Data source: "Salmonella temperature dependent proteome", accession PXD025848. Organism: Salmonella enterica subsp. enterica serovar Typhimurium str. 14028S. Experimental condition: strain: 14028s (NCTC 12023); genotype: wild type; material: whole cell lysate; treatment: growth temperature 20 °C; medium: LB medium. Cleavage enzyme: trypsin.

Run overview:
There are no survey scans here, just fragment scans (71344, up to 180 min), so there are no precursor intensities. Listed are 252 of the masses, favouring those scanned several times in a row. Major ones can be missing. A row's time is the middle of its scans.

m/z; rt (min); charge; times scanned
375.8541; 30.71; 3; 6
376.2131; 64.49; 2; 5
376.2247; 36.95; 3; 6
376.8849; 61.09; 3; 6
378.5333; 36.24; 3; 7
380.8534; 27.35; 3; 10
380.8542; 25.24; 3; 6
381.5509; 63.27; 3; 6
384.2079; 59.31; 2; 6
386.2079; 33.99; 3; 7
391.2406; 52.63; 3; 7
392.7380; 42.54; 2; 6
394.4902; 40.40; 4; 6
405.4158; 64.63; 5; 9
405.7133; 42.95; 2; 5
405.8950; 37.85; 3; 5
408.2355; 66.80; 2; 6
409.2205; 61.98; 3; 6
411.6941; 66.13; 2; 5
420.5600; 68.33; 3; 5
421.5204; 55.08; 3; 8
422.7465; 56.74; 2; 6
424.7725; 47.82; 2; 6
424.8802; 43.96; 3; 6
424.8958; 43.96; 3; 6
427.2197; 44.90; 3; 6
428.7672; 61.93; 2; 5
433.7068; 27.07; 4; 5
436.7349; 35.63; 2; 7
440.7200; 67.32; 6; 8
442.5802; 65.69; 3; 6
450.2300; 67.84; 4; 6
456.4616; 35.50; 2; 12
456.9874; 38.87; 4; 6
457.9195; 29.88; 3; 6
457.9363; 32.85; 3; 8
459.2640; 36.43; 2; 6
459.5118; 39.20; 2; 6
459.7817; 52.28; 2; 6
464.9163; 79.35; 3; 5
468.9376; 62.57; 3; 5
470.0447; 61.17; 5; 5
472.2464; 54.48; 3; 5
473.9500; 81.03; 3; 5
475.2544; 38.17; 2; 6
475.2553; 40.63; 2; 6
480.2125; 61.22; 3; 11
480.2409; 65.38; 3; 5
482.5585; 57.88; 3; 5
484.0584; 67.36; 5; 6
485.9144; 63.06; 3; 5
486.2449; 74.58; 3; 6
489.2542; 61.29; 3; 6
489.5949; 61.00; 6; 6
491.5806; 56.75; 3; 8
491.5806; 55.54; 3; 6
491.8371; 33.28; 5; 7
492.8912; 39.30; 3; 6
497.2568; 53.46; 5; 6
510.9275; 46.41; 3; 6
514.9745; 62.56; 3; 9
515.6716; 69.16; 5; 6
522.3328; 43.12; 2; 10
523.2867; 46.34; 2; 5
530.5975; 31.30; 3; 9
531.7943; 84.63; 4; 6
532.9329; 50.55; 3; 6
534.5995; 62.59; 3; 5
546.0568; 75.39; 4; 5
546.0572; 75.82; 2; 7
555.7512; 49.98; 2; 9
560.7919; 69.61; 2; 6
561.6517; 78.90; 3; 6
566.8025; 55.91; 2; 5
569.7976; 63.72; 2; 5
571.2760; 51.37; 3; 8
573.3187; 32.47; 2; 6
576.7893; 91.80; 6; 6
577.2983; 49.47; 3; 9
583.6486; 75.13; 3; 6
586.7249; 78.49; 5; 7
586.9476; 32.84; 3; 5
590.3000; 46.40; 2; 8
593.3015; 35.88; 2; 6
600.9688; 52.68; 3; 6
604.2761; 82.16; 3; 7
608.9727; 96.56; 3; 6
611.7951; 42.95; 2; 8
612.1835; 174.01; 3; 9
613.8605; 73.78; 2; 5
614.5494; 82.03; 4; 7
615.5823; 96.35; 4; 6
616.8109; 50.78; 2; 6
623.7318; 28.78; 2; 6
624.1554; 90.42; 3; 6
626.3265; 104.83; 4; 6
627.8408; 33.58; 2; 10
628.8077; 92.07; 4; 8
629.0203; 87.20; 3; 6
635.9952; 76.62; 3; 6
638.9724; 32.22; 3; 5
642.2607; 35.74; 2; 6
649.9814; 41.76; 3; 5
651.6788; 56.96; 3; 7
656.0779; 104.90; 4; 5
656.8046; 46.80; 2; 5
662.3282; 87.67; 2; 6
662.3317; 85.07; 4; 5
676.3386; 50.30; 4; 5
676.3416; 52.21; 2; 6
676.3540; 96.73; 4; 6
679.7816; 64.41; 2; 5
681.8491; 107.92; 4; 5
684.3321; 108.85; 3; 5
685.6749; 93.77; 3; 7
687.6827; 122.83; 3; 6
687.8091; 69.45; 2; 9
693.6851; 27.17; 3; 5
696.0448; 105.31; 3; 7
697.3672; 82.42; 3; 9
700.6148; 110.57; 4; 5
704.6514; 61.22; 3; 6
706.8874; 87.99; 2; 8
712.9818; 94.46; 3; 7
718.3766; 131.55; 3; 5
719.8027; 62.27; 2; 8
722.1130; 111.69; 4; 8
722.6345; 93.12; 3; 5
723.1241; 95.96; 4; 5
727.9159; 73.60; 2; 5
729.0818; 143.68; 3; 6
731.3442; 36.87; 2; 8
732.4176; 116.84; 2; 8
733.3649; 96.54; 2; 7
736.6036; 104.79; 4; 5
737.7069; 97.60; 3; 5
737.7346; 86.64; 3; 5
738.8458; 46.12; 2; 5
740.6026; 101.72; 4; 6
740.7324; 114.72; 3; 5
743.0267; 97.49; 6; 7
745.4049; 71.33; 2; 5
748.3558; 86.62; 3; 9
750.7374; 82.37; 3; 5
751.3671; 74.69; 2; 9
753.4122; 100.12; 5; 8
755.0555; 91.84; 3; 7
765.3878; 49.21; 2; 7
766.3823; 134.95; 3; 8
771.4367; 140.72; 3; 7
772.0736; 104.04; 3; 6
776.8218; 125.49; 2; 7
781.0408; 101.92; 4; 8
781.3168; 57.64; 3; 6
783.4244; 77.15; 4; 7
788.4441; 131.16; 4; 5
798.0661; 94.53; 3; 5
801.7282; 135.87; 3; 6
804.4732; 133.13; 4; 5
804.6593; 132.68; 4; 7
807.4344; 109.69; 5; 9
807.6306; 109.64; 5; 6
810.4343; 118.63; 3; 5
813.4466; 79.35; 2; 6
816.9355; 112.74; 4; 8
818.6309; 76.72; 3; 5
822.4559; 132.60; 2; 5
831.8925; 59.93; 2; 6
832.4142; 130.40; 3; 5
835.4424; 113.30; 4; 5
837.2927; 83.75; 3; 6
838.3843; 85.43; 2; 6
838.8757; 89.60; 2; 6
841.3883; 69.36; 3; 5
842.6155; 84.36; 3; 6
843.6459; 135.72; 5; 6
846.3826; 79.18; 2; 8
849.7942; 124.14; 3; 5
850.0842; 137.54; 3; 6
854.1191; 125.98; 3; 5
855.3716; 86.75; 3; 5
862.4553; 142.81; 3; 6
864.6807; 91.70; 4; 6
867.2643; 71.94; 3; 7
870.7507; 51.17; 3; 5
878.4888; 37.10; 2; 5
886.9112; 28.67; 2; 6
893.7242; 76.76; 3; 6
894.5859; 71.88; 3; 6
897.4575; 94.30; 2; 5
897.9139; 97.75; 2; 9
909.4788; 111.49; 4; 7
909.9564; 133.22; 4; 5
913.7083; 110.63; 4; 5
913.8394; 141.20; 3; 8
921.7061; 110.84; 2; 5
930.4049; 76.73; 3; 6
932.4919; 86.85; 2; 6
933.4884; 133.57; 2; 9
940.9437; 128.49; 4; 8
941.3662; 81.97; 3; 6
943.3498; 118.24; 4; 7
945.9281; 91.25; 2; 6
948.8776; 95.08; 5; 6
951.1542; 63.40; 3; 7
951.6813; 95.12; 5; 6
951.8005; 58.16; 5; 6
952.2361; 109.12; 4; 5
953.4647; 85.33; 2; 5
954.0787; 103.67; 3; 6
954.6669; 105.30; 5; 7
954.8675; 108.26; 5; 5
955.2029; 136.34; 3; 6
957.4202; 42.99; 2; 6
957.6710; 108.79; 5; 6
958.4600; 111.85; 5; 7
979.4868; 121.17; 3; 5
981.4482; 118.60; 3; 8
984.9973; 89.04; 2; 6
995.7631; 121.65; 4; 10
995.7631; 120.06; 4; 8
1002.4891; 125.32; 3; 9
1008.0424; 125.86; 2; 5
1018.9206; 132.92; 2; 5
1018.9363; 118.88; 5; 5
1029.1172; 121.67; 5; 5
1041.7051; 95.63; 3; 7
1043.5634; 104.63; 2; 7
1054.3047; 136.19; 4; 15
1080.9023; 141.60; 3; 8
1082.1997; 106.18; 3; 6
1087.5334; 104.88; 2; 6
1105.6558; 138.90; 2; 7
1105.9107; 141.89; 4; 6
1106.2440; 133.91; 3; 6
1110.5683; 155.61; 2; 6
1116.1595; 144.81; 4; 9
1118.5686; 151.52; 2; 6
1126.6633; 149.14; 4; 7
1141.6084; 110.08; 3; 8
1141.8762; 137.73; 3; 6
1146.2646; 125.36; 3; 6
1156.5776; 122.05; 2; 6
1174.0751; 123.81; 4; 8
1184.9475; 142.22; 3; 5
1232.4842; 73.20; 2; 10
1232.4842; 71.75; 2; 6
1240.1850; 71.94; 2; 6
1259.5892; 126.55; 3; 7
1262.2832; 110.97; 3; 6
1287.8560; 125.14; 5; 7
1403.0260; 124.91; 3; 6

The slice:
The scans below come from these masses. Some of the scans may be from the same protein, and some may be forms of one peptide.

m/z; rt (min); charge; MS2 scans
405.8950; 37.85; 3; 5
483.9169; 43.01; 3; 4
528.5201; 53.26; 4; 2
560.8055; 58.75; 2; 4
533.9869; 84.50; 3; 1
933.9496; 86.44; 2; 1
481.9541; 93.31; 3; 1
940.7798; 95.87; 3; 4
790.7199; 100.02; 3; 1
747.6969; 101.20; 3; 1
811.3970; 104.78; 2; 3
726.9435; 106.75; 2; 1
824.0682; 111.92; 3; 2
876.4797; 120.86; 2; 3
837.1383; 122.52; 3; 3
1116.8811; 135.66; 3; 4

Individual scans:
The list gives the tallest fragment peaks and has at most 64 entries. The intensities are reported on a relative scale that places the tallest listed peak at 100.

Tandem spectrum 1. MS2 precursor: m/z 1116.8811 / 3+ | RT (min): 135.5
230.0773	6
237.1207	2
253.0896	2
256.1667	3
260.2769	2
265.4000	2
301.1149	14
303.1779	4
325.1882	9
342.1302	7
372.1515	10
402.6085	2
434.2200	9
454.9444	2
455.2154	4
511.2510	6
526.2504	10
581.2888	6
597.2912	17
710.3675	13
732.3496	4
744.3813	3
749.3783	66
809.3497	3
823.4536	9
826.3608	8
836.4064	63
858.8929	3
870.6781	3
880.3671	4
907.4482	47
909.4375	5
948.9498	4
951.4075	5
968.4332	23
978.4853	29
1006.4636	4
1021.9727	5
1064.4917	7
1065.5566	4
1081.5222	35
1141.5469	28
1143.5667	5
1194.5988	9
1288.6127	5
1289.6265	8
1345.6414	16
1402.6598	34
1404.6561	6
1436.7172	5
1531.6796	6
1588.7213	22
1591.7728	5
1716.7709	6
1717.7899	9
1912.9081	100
Interpretation: NDAAPEDIAAIIIEPVQGEGGFYAASPAFMQR
How sure: very high, 99%
Protein: 5-aminovalerate transaminase (gabT, A0A0F6B5J3)
Peak labels: b2 at 230.0773 | internal-IAA at 256.1667 | b3 at 301.1149 | y2 at 303.1779 | internal-PVQ at 325.1882 | internal-PED at 342.1302 | b4 at 372.1515 | y3 at 434.2200 | internal-PEDI at 455.2154 | internal-PVQGE at 511.2510 | internal-PEDIA at 526.2504 | y4 at 581.2888 | internal-PEDIAA at 597.2912 | y6-NH3 at 732.3496 | y6 at 749.3783 | b8 at 826.3608 | y7 at 836.4064 | y16(2+) at 858.8929 | b9-NH3 at 880.3671 | y8 at 907.4482 | b10-NH3 at 951.4075 | b10 at 968.4332 | y9 at 978.4853 | b11-NH3 at 1064.4917 | b11 at 1081.5222 | y10 at 1141.5469 | b12 at 1194.5988 | y11 at 1288.6127 | y12 at 1345.6414 | y13 at 1402.6598 | b14 at 1436.7172 | y15 at 1588.7213 | y16 at 1716.7709 | y18 at 1912.9081

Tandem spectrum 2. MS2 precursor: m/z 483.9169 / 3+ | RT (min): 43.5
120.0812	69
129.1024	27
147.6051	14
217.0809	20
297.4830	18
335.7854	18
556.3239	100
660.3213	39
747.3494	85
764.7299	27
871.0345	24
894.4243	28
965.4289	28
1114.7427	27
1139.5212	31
Interpretation: RSGAIAFSGAYHGR
How sure: low, 60%
Protein: 5-aminovalerate transaminase (gabT, A0A0F6B5J3), if the peptide is right
Peak labels: imm F at 120.0812 | b6 at 556.3239 | y6 at 660.3213 | y7 at 747.3494 | y8 at 894.4243

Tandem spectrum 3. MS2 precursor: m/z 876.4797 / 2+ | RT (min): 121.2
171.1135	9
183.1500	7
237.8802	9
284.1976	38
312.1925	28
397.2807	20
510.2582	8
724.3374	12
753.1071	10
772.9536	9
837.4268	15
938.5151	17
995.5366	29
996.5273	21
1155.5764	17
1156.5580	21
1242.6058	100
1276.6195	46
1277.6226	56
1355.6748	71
Interpretation: GLILLSC[+57.0215]GPYYNILR
How sure: very high, 99%
Protein: 5-aminovalerate transaminase (gabT, A0A0F6B5J3)
Peak labels: b2 at 171.1135 | b3 at 284.1976 | b4 at 397.2807 | y7 at 938.5151 | y8 at 995.5366 | y9 at 1155.5764 | y10 at 1242.6058 | y11 at 1355.6748

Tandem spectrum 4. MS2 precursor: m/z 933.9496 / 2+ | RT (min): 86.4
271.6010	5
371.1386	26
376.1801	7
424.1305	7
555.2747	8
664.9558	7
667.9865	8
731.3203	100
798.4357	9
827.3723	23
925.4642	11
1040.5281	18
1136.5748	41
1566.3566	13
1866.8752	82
Interpretation: [-17.0265]-QMQVGGKDPLVPEENDK
How sure: high, 90%
Protein: DNA-directed RNA polymerase subunit omega (rpoZ, P0A803)
Peak labels: b3 at 371.1386 | y3 at 376.1801 | y6 at 731.3203 | b8 at 827.3723 | y8-H2O at 925.4642 | y9 at 1040.5281 | b11 at 1136.5748

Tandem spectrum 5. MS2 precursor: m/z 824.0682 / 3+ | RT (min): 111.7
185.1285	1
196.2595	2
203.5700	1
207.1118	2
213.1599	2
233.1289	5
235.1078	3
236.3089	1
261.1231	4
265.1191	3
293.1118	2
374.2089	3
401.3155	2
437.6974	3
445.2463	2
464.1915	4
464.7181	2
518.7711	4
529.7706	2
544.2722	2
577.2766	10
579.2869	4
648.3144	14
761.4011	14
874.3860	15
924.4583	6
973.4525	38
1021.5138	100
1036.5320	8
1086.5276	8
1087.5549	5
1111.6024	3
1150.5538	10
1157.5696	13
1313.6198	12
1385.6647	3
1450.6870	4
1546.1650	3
Interpretation: LSHTC[+57.0215]FQVLAYEPYLALC[+57.0215]ER
How sure: very high, 99%
Protein: 5-aminovalerate transaminase (gabT, A0A0F6B5J3)
Peak labels: internal-LA at 185.1285 | internal-AY-CO at 207.1118 | internal-VL at 213.1599 | internal-PY-CO at 233.1289 | internal-AY at 235.1078 | internal-PY at 261.1231 | internal-YE-CO at 265.1191 | internal-YE at 293.1118 | internal-PYL at 374.2089 | b7(2+) at 437.6974 | internal-PYLA at 445.2463 | y3 at 464.1915 | y4 at 577.2766 | b10(2+) at 579.2869 | y5 at 648.3144 | y6 at 761.4011 | b7 at 874.3860 | y7 at 924.4583 | b8 at 973.4525 | y8 at 1021.5138 | b9 at 1086.5276 | y9 at 1150.5538 | b10 at 1157.5696 | y10 at 1313.6198

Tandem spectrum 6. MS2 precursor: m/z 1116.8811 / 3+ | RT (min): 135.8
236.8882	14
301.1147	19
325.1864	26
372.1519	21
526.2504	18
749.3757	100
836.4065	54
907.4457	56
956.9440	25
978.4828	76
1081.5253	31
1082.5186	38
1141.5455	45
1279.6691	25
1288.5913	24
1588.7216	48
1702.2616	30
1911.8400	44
Same precursor as scan 1 and at about the same time. Recurring here: scan 1's b4, b11, y6, y7, y8, y9, y10 and y15.
Interpretation: NDAAPEDIAAIIIEPVQGEGGFYAASPAFMQR
How sure: high, 90%
Protein: 5-aminovalerate transaminase (gabT, A0A0F6B5J3)
Peak labels: b3 at 301.1147 | internal-PVQ at 325.1864 | b4 at 372.1519 | internal-PEDIA at 526.2504 | y6 at 749.3757 | y7 at 836.4065 | y8 at 907.4457 | y9 at 978.4828 | b11 at 1081.5253 | y10 at 1141.5455 | y15 at 1588.7216

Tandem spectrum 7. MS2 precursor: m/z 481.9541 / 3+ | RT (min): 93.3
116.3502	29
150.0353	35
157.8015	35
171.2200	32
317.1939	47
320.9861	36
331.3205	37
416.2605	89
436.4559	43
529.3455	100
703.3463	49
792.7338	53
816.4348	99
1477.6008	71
Interpretation: IGNRFDLVLVAAR
How sure: high, 90%
Protein: DNA-directed RNA polymerase subunit omega (rpoZ, P0A803)
Peak labels: y3 at 317.1939 | y4 at 416.2605 | y5 at 529.3455 | b6 at 703.3463 | b7 at 816.4348

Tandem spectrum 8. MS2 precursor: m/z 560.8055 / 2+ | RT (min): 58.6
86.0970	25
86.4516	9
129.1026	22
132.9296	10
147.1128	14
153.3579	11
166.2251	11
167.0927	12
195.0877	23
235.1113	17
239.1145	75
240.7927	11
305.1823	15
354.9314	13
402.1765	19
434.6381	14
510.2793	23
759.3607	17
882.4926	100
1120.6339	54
Interpretation: THYTLSLTGK
How sure: high, 90%
Protein: 5-aminovalerate transaminase (gabT, A0A0F6B5J3)
Peak labels: imm L/I at 86.0970 | y1-H2O at 129.1026 | y1 at 147.1128 | b2 at 239.1145 | y3 at 305.1823 | b3 at 402.1765 | y9(2+) at 510.2793 | y8 at 882.4926

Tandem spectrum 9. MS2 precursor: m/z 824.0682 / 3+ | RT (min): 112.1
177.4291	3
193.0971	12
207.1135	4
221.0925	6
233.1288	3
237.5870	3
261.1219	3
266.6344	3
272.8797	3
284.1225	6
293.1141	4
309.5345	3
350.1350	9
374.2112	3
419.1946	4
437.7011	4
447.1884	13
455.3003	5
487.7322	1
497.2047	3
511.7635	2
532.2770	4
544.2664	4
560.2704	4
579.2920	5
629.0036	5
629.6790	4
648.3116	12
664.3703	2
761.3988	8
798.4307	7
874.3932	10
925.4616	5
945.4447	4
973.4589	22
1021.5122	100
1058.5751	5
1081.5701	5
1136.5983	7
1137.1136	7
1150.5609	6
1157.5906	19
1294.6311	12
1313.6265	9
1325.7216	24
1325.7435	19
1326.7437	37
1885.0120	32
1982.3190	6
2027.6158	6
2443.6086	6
Same precursor as scan 5 and at about the same time. Recurring here: that scan's b8, b10, b10(2+), y5, y6, y8, y9 and y10.
Interpretation: LSHTC[+57.0215]FQVLAYEPYLALC[+57.0215]ER
How sure: high, 90%
Protein: 5-aminovalerate transaminase (gabT, A0A0F6B5J3)
Peak labels: internal-PYL at 374.2112 | b7(2+) at 437.7011 | b10(2+) at 579.2920 | y5 at 648.3116 | y6 at 761.3988 | b7 at 874.3932 | b8 at 973.4589 | y8 at 1021.5122 | y9 at 1150.5609 | b10 at 1157.5906 | y10 at 1313.6265

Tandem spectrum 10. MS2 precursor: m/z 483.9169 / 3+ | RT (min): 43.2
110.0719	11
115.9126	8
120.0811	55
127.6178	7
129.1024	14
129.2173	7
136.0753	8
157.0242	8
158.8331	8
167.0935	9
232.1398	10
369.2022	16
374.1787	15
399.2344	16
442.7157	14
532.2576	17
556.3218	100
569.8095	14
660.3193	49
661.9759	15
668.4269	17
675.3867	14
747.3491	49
Interpretation: RSGAIAFSGAYHGR
How sure: high, 90%
Protein: 5-aminovalerate transaminase (gabT, A0A0F6B5J3)
Peak labels: imm H at 110.0719 | imm F at 120.0811 | imm Y at 136.0753 | y2 at 232.1398 | y3 at 369.2022 | y7(2+) at 374.1787 | y4 at 532.2576 | b6 at 556.3218 | y6 at 660.3193 | y7 at 747.3491

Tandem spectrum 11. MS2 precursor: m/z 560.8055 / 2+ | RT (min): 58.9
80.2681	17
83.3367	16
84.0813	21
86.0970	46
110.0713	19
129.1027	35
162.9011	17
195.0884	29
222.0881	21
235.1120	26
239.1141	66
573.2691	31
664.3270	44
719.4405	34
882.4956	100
Interpretation: THYTLSLTGK
How sure: low, 60%
Protein: 5-aminovalerate transaminase (gabT, A0A0F6B5J3), if the peptide is right
Peak labels: imm K-NH3 at 84.0813 | imm L/I at 86.0970 | imm H at 110.0713 | y1-H2O at 129.1027 | b2 at 239.1141 | y7 at 719.4405 | y8 at 882.4956

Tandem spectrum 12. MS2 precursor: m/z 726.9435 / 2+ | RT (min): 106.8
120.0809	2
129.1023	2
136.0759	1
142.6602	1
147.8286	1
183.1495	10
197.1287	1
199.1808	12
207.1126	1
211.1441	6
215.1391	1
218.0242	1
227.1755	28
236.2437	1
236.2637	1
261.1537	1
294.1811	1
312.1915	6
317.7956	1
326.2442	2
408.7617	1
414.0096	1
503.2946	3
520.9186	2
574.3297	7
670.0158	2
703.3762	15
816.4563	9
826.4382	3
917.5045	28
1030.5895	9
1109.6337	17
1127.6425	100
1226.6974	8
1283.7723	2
Interpretation: ILVPLTIEASQIR
How sure: very high, 99%
Protein: 5-aminovalerate transaminase (gabT, A0A0F6B5J3)
Peak labels: internal-PL-CO at 183.1495 | internal-VP at 197.1287 | a2 at 199.1808 | internal-PL at 211.1441 | internal-LT at 215.1391 | b2 at 227.1755 | internal-PLT-H2O at 294.1811 | internal-PLT at 312.1915 | b3 at 326.2442 | y4 at 503.2946 | y5 at 574.3297 | y6 at 703.3762 | y7 at 816.4563 | y8 at 917.5045 | y9 at 1030.5895 | y10-H2O at 1109.6337 | y10 at 1127.6425

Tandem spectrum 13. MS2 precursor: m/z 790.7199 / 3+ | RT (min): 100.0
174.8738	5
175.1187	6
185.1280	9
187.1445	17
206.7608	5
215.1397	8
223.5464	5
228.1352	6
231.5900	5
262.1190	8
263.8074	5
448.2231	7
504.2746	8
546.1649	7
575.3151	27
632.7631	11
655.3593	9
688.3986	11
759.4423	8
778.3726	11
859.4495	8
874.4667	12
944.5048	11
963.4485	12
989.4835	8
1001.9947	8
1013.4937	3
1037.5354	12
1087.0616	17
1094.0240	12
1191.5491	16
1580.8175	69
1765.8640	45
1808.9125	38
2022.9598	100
Interpretation: ALYPC[+57.0215]PLHNISDDDAIASIER
How sure: very high, 99%
Protein: 5-aminovalerate transaminase (gabT, A0A0F6B5J3)
Peak labels: y1 at 175.1187 | b2 at 185.1280 | internal-NI at 228.1352 | y4 at 504.2746 | y5 at 575.3151 | y6 at 688.3986 | y7 at 759.4423 | y14(2+) at 778.3726 | y8 at 874.4667 | y17(2+) at 963.4485 | y9 at 989.4835 | y11 at 1191.5491 | y16 at 1765.8640 | y18 at 2022.9598

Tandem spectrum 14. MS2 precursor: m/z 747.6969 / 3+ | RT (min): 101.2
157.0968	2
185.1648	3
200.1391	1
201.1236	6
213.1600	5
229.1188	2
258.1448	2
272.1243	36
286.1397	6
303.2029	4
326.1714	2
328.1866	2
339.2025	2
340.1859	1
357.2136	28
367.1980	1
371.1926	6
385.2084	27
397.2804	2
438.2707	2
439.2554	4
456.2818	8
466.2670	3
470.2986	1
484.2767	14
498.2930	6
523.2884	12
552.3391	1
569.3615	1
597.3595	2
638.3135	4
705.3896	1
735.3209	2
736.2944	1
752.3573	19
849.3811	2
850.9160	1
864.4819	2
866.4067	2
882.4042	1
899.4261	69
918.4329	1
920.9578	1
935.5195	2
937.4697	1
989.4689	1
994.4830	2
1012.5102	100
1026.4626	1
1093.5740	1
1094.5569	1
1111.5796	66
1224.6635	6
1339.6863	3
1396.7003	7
Interpretation: ALC[+57.0215]DQHGIMLIADEVQSGAGR
How sure: low, 60%
Protein: 5-aminovalerate transaminase (gabT, A0A0F6B5J3), if the peptide is right
Peak labels: y9 at 918.4329 | y10 at 989.4689 | b9 at 1026.4626
Apparently also in the isolation window: VGDIVIFNDGYGVK (2+, m/z 748.39): b2 at 157.0968 | b3 at 272.1243 | y3 at 303.2029 | b4 at 385.2084 | y4 at 466.2670 | b5 at 484.2767 | y5 at 523.2884 | b6 at 597.3595 | y6 at 638.3135 | y7 at 752.3573 | y8 at 899.4261 | y9 at 1012.5102 | y10 at 1111.5796 | y11 at 1224.6635 | y12 at 1339.6863

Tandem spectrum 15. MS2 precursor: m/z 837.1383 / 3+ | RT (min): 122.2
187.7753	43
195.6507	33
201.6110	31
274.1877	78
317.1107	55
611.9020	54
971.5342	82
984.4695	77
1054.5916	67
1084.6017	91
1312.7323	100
Interpretation: TTVIALREIEEGLINNQILDVR
How sure: low, 60%
Protein: DNA-directed RNA polymerase subunit omega (rpoZ, P0A803), if the peptide is right
Peak labels: y2 at 274.1877 | y8 at 971.5342 | y9 at 1084.6017 | b12 at 1312.7323

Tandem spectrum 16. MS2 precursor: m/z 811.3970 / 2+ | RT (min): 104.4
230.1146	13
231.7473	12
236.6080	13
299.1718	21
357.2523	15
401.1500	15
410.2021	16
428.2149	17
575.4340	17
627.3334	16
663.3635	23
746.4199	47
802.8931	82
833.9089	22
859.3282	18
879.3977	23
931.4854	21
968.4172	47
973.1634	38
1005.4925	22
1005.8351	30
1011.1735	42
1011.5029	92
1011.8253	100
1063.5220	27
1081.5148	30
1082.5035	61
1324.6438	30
Interpretation: QGLEIIAQC[+57.0215]FDEAK
How sure: moderate, 70%
Protein: 5-aminovalerate transaminase (gabT, A0A0F6B5J3), if the peptide is right
Peak labels: b3 at 299.1718 | b4-H2O at 410.2021 | b4 at 428.2149 | prec-NH3(2+) at 802.8931 | y8 at 968.4172 | y9 at 1081.5148

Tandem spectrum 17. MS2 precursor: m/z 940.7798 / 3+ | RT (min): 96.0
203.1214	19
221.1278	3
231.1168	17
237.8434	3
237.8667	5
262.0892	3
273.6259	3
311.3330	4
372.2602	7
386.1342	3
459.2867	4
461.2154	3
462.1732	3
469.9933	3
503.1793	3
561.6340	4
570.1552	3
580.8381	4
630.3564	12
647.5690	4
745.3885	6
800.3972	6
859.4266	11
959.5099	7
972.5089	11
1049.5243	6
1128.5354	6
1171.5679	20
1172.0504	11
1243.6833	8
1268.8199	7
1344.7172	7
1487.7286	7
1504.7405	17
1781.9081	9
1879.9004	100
Interpretation: unassigned

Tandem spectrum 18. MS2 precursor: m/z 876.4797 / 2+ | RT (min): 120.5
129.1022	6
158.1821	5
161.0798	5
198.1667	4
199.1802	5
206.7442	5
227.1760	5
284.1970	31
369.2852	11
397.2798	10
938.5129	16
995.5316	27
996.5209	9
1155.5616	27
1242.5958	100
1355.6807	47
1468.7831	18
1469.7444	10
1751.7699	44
Same precursor as scan 3. Shared peaks include scan 3's b3, b4, y7, y8, y9, y10 and y11.
Interpretation: GLILLSC[+57.0215]GPYYNILR
How sure: high, 90%
Protein: 5-aminovalerate transaminase (gabT, A0A0F6B5J3)
Peak labels: internal-LI-CO at 199.1802 | internal-LI at 227.1760 | b3 at 284.1970 | a4 at 369.2852 | b4 at 397.2798 | y7 at 938.5129 | y8 at 995.5316 | y9 at 1155.5616 | y10 at 1242.5958 | y11 at 1355.6807

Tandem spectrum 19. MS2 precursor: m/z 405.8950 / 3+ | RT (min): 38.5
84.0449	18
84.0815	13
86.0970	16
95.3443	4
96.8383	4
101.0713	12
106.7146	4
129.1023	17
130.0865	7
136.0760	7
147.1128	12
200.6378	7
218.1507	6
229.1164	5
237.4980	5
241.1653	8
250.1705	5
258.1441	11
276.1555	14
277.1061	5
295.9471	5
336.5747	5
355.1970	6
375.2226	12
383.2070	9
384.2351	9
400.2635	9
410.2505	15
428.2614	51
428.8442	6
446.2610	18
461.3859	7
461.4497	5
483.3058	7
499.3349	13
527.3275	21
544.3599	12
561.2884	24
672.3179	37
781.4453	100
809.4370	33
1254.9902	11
Interpretation: ARVTVQDAVEK
How sure: very high, 99%
Protein: DNA-directed RNA polymerase subunit omega (rpoZ, P0A803)
Peak labels: imm E-H2O at 84.0449 | imm K-NH3 at 84.0815 | imm Q at 101.0713 | y1-H2O at 129.1023 | y1-NH3 at 130.0865 | y1 at 147.1128 | y2-H2O at 258.1441 | y2 at 276.1555 | y3 at 375.2226 | a4 at 400.2635 | b4-H2O at 410.2505 | b4 at 428.2614 | y4 at 446.2610 | a5 at 499.3349 | b5 at 527.3275 | y5 at 561.2884 | y6-NH3 at 672.3179

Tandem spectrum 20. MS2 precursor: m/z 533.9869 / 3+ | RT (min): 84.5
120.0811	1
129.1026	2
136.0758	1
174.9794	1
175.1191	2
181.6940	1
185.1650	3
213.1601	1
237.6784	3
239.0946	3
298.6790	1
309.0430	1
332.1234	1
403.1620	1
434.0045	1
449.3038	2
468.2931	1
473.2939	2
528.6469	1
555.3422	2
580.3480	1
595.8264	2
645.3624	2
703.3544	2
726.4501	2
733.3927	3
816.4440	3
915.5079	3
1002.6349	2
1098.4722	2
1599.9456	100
Relative to scan 7, this peptide measures about 156.10 Da heavier. Recurring here: scan 7's b6 and b7. Moved by the same mass: that scan's y3 to 473.2939 (y4 here).
Interpretation: IGNRFDLVLVAARR
How sure: high, 90%
Protein: DNA-directed RNA polymerase subunit omega (rpoZ, P0A803)
Peak labels: imm F at 120.0811 | y1 at 175.1191 | y8(2+) at 449.3038 | y4 at 473.2939 | y5-NH3 at 555.3422 | y10(2+) at 580.3480 | b6 at 703.3544 | b7 at 816.4440 | b8 at 915.5079 | prec at 1599.9456

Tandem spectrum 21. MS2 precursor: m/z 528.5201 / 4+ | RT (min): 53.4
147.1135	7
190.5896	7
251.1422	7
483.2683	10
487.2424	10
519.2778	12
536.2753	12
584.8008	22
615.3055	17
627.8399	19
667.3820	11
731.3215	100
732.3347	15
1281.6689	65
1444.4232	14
Interpretation: ARQMQVGGKDPLVPEENDK
How sure: high, 90%
Protein: DNA-directed RNA polymerase subunit omega (rpoZ, P0A803)
Peak labels: y1 at 147.1135 | b4 at 487.2424 | b10(2+) at 536.2753 | b11(2+) at 584.8008 | b5 at 615.3055 | y6 at 731.3215 | b12 at 1281.6689

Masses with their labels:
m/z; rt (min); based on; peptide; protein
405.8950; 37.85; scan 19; ARVTVQDAVEK; rpoZ
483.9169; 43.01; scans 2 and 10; RSGAIAFSGAYHGR; gabT
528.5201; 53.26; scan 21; ARQMQVGGKDPLVPEENDK; rpoZ
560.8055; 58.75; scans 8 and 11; THYTLSLTGK; gabT
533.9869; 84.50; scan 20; IGNRFDLVLVAARR; rpoZ
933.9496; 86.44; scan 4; [-17.0265]-QMQVGGKDPLVPEENDK; rpoZ
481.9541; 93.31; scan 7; IGNRFDLVLVAAR; rpoZ
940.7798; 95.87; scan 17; unlabelled; -
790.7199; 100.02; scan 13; ALYPC[+57.0215]PLHNISDDDAIASIER; gabT
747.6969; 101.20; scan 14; ALC[+57.0215]DQHGIMLIADEVQSGAGR (uncertain); gabT, if the peptide is right
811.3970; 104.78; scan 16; QGLEIIAQC[+57.0215]FDEAK (uncertain); gabT, if the peptide is right
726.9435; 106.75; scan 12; ILVPLTIEASQIR; gabT
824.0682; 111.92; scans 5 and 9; LSHTC[+57.0215]FQVLAYEPYLALC[+57.0215]ER; gabT
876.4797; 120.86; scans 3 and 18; GLILLSC[+57.0215]GPYYNILR; gabT
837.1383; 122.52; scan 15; TTVIALREIEEGLINNQILDVR (uncertain); rpoZ, if the peptide is right
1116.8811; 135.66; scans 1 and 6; NDAAPEDIAAIIIEPVQGEGGFYAASPAFMQR; gabT

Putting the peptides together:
- Scans 1, 3, 5, 6, 8, 9, 10, 12, 13 and 18: 7 peptides of 5-aminovalerate transaminase (gabT, A0A0F6B5J3). These scans cover residues 73-92, 128-151, 169-189, 193-224 and 384-411 of its 427 residues. Scans 2, 11, 14 and 16 may belong here too.
- Scans 4, 7, 19, 20 and 21: 5 peptides of DNA-directed RNA polymerase subunit omega (rpoZ, P0A803). These scans cover residues 2-45 of its 91 residues. Scan 15 may belong here too.